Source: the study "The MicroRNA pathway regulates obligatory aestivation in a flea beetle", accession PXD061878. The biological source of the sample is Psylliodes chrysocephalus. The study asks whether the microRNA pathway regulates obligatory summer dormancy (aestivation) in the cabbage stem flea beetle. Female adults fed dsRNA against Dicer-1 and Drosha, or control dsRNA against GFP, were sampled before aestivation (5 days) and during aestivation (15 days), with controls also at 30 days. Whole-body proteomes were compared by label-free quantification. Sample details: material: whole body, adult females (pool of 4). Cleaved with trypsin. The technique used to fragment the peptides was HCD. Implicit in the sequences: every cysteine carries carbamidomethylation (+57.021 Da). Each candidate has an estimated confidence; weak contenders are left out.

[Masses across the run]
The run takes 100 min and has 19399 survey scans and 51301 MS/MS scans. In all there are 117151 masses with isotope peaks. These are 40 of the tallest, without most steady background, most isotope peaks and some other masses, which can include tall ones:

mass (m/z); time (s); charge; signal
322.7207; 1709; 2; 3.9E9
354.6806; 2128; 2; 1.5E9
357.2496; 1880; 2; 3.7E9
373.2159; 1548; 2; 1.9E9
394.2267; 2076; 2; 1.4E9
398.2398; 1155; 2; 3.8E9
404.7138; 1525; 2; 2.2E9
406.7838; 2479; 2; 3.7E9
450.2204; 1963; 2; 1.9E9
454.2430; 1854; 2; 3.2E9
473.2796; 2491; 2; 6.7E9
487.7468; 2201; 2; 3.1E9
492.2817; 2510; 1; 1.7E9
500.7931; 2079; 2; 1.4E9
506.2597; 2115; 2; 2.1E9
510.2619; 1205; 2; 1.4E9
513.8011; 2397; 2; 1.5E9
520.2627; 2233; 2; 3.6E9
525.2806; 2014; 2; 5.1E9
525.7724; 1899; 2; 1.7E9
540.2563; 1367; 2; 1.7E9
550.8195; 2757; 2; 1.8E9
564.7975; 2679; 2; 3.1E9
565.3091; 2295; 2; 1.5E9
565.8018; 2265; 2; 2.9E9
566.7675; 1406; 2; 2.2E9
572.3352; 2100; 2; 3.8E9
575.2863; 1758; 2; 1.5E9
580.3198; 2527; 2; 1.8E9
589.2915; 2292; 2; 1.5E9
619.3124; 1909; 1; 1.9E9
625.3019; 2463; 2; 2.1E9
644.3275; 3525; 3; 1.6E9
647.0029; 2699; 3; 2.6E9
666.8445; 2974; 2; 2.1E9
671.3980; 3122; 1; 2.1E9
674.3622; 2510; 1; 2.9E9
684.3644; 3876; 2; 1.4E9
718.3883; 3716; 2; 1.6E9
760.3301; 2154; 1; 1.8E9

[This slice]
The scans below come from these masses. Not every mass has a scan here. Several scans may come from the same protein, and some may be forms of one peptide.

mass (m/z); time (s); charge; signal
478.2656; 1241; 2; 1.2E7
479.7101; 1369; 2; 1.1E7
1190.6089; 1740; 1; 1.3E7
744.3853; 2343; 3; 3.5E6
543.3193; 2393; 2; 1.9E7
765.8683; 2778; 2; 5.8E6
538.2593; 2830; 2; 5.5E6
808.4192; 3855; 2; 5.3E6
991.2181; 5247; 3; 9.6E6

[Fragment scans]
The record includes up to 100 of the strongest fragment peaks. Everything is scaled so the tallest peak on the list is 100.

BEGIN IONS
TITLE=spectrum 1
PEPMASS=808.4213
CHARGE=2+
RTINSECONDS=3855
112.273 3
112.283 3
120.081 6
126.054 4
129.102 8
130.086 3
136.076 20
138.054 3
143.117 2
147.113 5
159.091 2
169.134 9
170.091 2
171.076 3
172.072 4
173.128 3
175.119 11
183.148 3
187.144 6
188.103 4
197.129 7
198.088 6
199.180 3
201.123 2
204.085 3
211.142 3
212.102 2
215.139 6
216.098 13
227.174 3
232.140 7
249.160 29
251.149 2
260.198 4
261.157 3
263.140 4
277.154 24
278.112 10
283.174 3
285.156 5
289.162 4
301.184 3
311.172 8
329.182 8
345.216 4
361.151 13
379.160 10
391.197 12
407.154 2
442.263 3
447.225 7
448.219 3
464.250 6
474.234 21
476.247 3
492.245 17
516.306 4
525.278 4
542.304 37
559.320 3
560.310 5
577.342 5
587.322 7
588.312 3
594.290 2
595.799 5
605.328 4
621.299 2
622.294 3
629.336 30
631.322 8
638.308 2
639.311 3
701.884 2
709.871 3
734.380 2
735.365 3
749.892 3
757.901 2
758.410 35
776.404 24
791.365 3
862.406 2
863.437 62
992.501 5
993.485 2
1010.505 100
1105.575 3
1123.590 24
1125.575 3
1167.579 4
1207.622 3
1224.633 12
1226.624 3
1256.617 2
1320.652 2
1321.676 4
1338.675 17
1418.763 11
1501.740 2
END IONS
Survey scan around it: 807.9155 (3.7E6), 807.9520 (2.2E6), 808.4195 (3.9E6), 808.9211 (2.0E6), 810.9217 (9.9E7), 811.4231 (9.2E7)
Sequence: IYNTLFSFSPGGVGR isolated at M+1
Reliability: secure
Also possible: n/a
Protein: Carbohydrate kinase PfkB domain-containing protein (PSYICH_LOCUS3606, A0A9P0G933)
What each peak is: 120.081 imm. F | 136.076 imm. Y | 175.119 y1 | 187.144 internal TL-CO | 188.103 internal NT-CO | 197.129 internal TL-H2O | 198.088 internal NT-H2O | 212.102 internal PGG | 215.139 internal TL | 216.098 internal NT | 232.140 y2 | 249.160 a2 | 261.157 internal LF | 277.154 b2 | 278.112 internal YN | 311.172 internal PGGV | 329.182 internal NTL | 361.151 internal YNT-H2O | 379.160 internal YNT | 391.197 b3 | 464.250 a4 | 474.234 b4-H2O | 476.247 internal NTLF | 492.245 b4 | 525.278 y6-NH3 | 542.304 y6 | 587.322 b5-H2O | 605.328 b5 | 629.336 y7 | 734.380 b6-H2O | 735.365 b6-NH3 | 776.404 y8 | 863.437 y9 | 992.501 y10-H2O | 993.485 y10-NH3 | 1010.505 y10 | 1105.575 y11-H2O | 1123.590 y11 | 1224.633 y12 | 1338.675 y13 | 1501.740 y14

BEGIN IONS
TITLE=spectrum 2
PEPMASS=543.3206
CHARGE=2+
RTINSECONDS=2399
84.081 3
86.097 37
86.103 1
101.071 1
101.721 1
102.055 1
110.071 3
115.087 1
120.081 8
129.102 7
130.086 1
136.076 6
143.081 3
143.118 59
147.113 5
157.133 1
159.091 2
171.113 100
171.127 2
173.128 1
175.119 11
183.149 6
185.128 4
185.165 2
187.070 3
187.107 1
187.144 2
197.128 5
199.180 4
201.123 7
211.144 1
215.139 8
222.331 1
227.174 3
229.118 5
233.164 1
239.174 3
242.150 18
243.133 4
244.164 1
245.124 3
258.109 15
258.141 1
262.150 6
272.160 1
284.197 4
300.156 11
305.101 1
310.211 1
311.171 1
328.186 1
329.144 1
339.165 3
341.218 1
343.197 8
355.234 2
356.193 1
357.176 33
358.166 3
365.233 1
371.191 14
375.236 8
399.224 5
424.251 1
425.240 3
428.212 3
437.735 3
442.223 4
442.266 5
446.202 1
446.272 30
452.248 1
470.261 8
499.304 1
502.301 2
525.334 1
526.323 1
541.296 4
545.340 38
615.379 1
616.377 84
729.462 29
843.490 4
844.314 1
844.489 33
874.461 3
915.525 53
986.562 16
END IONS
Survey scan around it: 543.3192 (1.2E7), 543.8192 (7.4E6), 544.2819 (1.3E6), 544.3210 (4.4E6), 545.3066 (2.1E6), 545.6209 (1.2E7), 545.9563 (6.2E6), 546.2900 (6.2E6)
Sequence: VAADIAVALSR
Reliability: secure
Also possible: n/a
Protein: Carbohydrate kinase PfkB domain-containing protein (PSYICH_LOCUS3606, A0A9P0G933)
What each peak is: 86.097 imm. L/I | 115.087 internal AA-CO | 143.081 internal AA | 143.118 a2 | 157.133 internal IA-CO | 171.113 b2 | 173.128 internal LS-CO | 175.119 y1 | 185.128 internal IA | 187.070 internal AD | 201.123 internal LS | 229.118 internal DI | 242.150 b3 | 245.124 y2-NH3 | 258.109 internal AAD | 262.150 y2 | 272.160 internal ALS | 284.197 internal IAV | 300.156 internal ADI | 339.165 b4-H2O | 355.234 internal IAVA | 357.176 b4 | 365.233 y7^2+ | 371.191 internal AADI | 375.236 y3 | 399.224 internal DIAV | 442.266 a5 | 446.272 y4 | 452.248 b5-H2O | 470.261 b5 | 541.296 b6 | 545.340 y5 | 616.377 y6 | 729.462 y7 | 844.489 y8 | 915.525 y9 | 986.562 y10

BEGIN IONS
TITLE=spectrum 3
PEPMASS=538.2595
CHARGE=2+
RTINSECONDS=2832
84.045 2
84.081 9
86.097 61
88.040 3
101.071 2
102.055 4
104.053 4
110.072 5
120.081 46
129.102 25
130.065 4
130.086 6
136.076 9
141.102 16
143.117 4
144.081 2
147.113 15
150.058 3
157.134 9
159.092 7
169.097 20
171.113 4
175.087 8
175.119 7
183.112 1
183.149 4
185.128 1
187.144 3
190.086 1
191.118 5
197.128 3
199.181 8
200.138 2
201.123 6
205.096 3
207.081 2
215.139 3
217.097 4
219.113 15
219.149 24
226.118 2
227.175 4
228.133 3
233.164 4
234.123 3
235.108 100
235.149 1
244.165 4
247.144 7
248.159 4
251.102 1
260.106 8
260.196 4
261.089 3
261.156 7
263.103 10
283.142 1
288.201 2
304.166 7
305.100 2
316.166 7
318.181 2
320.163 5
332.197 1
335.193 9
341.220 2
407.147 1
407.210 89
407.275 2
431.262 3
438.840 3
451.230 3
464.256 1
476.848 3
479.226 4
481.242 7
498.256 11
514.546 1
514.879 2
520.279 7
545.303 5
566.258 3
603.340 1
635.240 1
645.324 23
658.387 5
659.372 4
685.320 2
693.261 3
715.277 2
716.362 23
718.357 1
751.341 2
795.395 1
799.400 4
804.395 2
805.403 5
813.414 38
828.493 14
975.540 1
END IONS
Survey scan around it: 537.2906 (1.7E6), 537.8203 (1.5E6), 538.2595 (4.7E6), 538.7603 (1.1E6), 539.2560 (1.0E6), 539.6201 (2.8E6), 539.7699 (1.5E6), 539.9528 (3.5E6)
Sequence: DFPAFYSTK
Reliability: secure
Also possible: n/a
Protein: Carbohydrate kinase PfkB domain-containing protein (PSYICH_LOCUS3606, A0A9P0G933)
What each peak is: 84.081 imm. K-NH3 | 88.040 a1 | 120.081 imm. F | 129.102 y1-H2O | 130.086 y1-NH3 | 136.076 imm. Y | 141.102 internal PA-CO | 147.113 y1 | 169.097 internal PA | 191.118 internal AF-CO | 219.113 internal AF | 235.108 a2 | 248.159 y2 | 251.102 internal YS | 263.103 b2 | 316.166 internal FPA | 335.193 y3 | 407.210 y7^2+ | 479.226 internal PAFY | 498.256 y4 | 566.258 internal PAFYS | 645.324 y5 | 716.362 y6 | 813.414 y7

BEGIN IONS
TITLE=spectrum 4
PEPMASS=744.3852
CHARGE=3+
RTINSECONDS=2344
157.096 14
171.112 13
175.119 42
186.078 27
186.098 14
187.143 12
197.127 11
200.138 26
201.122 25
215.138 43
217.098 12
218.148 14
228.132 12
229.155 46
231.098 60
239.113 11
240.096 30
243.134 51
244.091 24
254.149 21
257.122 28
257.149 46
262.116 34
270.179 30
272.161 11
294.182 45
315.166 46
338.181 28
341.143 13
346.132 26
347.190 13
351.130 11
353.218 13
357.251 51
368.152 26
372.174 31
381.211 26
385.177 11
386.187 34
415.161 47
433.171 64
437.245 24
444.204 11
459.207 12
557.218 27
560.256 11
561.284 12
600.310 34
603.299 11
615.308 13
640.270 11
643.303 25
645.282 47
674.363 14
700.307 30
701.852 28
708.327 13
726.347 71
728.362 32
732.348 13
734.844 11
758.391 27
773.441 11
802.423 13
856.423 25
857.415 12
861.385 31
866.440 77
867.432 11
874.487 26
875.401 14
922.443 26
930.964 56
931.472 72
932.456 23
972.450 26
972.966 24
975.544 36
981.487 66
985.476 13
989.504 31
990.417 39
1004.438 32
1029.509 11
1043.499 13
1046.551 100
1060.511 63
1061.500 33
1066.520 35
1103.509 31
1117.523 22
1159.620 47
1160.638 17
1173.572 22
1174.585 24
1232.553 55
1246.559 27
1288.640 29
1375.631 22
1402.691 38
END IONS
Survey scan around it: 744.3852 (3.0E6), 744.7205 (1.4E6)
Sequence: VGLTESEINELGDTNSSKPLK
Reliability: secure
Also possible: n/a
Protein: Carbohydrate kinase PfkB domain-containing protein (PSYICH_LOCUS3606, A0A9P0G933)
What each peak is: 157.096 b2 | 270.179 b3 | 353.218 b4-H2O | 357.251 y3 | 444.204 internal SEIN | 459.207 internal ESEI | 701.852 y13^2+ | 758.391 y14^2+ | 773.441 y7 | 857.415 y16-H2O^2+ | 866.440 y16^2+ | 874.487 y8 | 922.443 y17-NH3^2+ | 930.964 y17^2+ | 931.472 y17^2+ M+1 | 972.966 y18-NH3^2+ | 981.487 y18^2+ | 989.504 y9 | 1029.509 y10-NH3 | 1046.551 y10 | 1066.520 y20^2+ | 1159.620 y11 | 1288.640 y12 | 1402.691 y13
Likely interfering peptide: ISNLEEQLDVEAK [z=2] - 201.122 b2 | 218.148 y2 | 315.166 b3 | 347.190 y3 | 561.284 y5 | 674.363 y6 | 802.423 y7 | 1060.511 y9

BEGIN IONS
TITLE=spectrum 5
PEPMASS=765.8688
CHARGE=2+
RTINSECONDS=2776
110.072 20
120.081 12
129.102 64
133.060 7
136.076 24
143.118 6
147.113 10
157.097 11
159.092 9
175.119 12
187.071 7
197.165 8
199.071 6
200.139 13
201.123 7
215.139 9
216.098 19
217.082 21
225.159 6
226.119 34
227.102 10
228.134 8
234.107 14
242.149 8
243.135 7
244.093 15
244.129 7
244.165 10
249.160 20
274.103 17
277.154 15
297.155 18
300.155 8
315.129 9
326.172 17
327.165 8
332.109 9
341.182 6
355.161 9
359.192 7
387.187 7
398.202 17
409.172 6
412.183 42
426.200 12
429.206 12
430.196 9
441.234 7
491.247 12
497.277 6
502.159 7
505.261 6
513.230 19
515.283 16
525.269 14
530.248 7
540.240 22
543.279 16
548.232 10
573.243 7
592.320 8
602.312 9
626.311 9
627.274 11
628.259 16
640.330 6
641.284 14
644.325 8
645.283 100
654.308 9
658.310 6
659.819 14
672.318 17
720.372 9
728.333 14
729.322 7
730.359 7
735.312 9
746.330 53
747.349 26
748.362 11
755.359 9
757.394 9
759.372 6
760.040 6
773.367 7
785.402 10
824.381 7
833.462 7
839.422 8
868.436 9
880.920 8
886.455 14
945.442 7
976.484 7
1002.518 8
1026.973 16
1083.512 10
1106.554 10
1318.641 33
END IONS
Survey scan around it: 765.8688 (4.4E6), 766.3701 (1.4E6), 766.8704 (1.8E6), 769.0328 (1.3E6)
Sequence: GVSEGIEITPQADQS
Reliability: secure
Also possible: n/a
Protein: Uncharacterized protein (PSYICH_LOCUS12297, A0A9P0D835)
What each peak is: 129.102 a2 | 157.097 b2 | 187.071 internal EG | 215.139 internal IT | 216.098 y2-H2O | 217.082 y2-NH3 | 226.119 b3-H2O | 234.107 y2 | 243.135 internal IE | 244.093 internal DQ | 244.129 b3 | 274.103 internal SEG | 297.155 internal PQA | 300.155 internal EGI | 315.129 internal QAD | 327.165 internal TPQ | 332.109 y3-NH3 | 355.161 b4-H2O | 387.187 internal SEGI | 398.202 internal TPQA | 412.183 b5-H2O | 430.196 b5 | 441.234 internal EITP | 515.283 a6 | 525.269 b6-H2O | 540.240 internal PQADQ | 543.279 b6 | 548.232 y5 | 627.274 y6-H2O | 628.259 y6-NH3 | 644.325 a7 | 645.283 y6 | 654.308 b7-H2O | 672.318 b7 | 746.330 y7 | 785.402 b8 | 868.436 b9-H2O | 886.455 b9
Likely interfering peptide: KLYESAFHPDSGELQNVFGR [z=3] - 175.119 y1 | 592.320 y5 | 833.462 y7 | 976.484 b8 | 1106.554 y10 | 1318.641 y12

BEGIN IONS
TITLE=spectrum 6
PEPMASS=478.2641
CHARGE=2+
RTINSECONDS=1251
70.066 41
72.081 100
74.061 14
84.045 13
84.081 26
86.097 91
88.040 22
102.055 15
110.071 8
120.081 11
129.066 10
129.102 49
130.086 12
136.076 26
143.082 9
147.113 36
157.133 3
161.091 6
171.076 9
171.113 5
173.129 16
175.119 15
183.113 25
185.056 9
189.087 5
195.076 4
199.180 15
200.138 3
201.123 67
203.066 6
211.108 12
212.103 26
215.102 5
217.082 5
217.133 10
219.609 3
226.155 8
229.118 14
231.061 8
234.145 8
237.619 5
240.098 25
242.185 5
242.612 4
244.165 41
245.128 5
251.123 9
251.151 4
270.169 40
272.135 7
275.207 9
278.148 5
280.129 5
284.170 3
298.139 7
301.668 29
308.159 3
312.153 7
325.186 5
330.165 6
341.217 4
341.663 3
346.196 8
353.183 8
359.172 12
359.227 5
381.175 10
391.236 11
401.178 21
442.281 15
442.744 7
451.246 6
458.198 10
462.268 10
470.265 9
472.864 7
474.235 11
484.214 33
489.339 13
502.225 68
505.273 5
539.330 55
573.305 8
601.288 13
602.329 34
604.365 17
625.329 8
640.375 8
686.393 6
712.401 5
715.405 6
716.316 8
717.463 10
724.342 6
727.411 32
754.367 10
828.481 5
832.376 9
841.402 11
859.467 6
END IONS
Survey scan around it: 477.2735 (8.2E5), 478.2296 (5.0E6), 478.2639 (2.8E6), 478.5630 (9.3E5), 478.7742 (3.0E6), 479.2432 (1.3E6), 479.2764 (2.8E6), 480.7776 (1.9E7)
Sequence: EVSTPPGIR
Reliability: favoured
Also possible: n/a
Protein: Uncharacterized protein (PSYICH_LOCUS12297, A0A9P0D835), if the peptide is right
What each peak is: 70.066 imm. P | 72.081 imm. V | 74.061 imm. T | 84.045 imm. E-H2O | 86.097 imm. L/I | 102.055 a1 | 175.119 y1 | 201.123 a2 | 211.108 b2-H2O | 229.118 b2 | 270.169 y5^2+ | 298.139 b3-H2O | 353.183 internal TPPG | 442.281 y4 | 539.330 y5 | 640.375 y6 | 727.411 y7
Likely interfering peptide: RDETVDDPNFPK [z=3] - 147.113 y1 | 244.165 y2 | 272.135 b2 | 391.236 y3 | 401.178 b3 | 502.225 b4 | 602.329 y5

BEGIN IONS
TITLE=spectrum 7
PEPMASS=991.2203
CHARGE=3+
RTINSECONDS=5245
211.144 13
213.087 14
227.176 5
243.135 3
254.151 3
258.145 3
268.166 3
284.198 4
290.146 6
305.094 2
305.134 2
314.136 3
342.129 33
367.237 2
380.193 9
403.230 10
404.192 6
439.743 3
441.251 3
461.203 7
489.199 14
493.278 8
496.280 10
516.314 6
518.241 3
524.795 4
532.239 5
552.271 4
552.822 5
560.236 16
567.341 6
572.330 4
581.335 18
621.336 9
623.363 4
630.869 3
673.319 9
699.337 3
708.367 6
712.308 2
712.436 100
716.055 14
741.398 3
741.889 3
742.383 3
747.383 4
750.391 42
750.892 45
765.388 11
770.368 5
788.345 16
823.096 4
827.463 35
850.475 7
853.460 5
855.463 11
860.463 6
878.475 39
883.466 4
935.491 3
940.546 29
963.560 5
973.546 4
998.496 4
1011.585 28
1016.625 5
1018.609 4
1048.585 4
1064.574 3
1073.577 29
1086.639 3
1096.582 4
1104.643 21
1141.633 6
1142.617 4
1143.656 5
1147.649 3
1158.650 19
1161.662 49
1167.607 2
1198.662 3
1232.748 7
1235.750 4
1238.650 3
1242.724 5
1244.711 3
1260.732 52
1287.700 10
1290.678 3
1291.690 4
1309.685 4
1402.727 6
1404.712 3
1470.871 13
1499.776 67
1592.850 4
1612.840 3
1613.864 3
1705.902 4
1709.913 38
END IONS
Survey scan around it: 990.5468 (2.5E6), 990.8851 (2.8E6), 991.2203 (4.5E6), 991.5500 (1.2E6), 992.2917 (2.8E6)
Sequence: ELHLQSGILLGVPIPDEFALDPVIIDR isolated at M+2
Reliability: secure
Also possible: n/a
Protein: Carbohydrate kinase PfkB domain-containing protein (PSYICH_LOCUS3606, A0A9P0G933)
What each peak is: 211.144 internal PI | 213.087 internal PD | 227.176 internal IL | 243.135 b2 | 254.151 internal GVP | 258.145 internal SGI | 284.198 internal GIL | 290.146 y2 | 342.129 internal PDE | 367.237 internal LGVP | 380.193 b3 | 403.230 y3 | 439.743 b8^2+ | 489.199 internal PDEF | 493.278 b4 | 496.280 b9^2+ | 516.314 y4 | 552.271 internal PIPDE | 552.822 b10^2+ | 560.236 internal PDEFA | 572.330 b11-H2O^2+ | 581.335 b11^2+ | 621.336 b5 | 630.869 b12^2+ | 673.319 internal PDEFAL | 699.337 internal PIPDEF | 708.367 b6 | 712.436 y6 | 747.383 b7-H2O | 750.391 y13^2+ | 750.892 y13^2+ M+1 | 765.388 b7 | 827.463 y7 | 850.475 a8 | 855.463 y15^2+ | 860.463 b8-H2O | 878.475 b8 | 940.546 y8 | 973.546 b9-H2O | 1011.585 y9 | 1086.639 b10-H2O | 1104.643 b10 | 1141.633 y10-NH3 | 1143.656 b11-H2O | 1158.650 y10 | 1161.662 b11 | 1242.724 b12-H2O | 1260.732 b12 | 1287.700 y11 | 1402.727 y12 | 1470.871 b14 | 1499.776 y13 | 1709.913 y15

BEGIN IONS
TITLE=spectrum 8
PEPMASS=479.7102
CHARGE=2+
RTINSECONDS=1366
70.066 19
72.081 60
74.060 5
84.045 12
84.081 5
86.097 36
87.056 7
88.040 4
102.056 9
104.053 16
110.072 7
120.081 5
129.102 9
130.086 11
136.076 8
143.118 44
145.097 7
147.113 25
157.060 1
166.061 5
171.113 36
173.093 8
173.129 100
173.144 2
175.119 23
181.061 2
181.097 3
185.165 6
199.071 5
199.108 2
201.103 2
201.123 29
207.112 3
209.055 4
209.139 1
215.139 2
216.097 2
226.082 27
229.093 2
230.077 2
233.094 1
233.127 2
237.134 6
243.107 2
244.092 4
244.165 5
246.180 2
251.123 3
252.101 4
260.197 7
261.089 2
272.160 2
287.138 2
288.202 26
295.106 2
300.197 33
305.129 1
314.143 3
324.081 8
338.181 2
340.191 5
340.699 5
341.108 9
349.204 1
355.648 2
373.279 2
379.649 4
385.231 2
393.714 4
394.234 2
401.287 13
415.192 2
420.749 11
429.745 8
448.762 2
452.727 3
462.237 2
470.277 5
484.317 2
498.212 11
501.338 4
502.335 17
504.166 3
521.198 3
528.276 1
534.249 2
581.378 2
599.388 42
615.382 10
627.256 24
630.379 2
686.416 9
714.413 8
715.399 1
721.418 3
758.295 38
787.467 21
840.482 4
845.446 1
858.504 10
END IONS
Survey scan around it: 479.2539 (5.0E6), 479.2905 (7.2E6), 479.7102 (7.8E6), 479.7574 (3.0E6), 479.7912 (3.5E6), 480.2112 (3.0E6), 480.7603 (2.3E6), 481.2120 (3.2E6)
Sequence: SLMECYR
Reliability: secure
Also possible: n/a
Protein: Uncharacterized protein (PSYICH_LOCUS12297, A0A9P0D835)
What each peak is: 84.045 imm. E-H2O | 86.097 imm. L/I | 102.056 imm. E | 104.053 imm. M | 136.076 imm. Y | 173.129 a2 | 175.119 y1 | 201.123 b2 | 305.129 y4-H2O^2+ | 338.181 y2 | 379.649 y5^2+ | 498.212 y3 | 627.256 y4 | 758.295 y5
Likely interfering peptide: VATANQLLK [z=2] - 147.113 y1 | 171.113 b2 | 260.197 y2 | 272.160 b3 | 373.279 y3 | 501.338 y4 | 615.382 y5 | 686.416 y6 | 787.467 y7 | 858.504 y8

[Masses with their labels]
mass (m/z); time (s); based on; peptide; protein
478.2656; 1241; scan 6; EVSTPPGIR (uncertain); Uncharacterized protein (A0A9P0D835), if the peptide is right
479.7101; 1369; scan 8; SLMECYR; Uncharacterized protein (A0A9P0D835)
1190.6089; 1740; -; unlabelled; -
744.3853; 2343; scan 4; VGLTESEINELGDTNSSKPLK; Carbohydrate kinase PfkB domain-containing protein (A0A9P0G933)
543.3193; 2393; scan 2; VAADIAVALSR; Carbohydrate kinase PfkB domain-containing protein (A0A9P0G933)
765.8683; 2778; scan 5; GVSEGIEITPQADQS; Uncharacterized protein (A0A9P0D835)
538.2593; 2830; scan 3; DFPAFYSTK; Carbohydrate kinase PfkB domain-containing protein (A0A9P0G933)
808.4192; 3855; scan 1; IYNTLFSFSPGGVGR isolated at M+1; Carbohydrate kinase PfkB domain-containing protein (A0A9P0G933)
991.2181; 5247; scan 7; ELHLQSGILLGVPIPDEFALDPVIIDR isolated at M+2; Carbohydrate kinase PfkB domain-containing protein (A0A9P0G933)

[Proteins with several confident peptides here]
- Scans 1, 2, 3, 4 and 7: 5 peptides of Carbohydrate kinase PfkB domain-containing protein (PSYICH_LOCUS3606, A0A9P0G933). These scans cover residues 94-114, 214-222, 246-272, 321-331 and 376-390 of its 683 residues.
- Scans 5 and 8: 2 peptides of Uncharacterized protein (PSYICH_LOCUS12297, A0A9P0D835). These scans cover residues 226-232 and 266-280 of its 280 residues. Scan 6 may belong here too.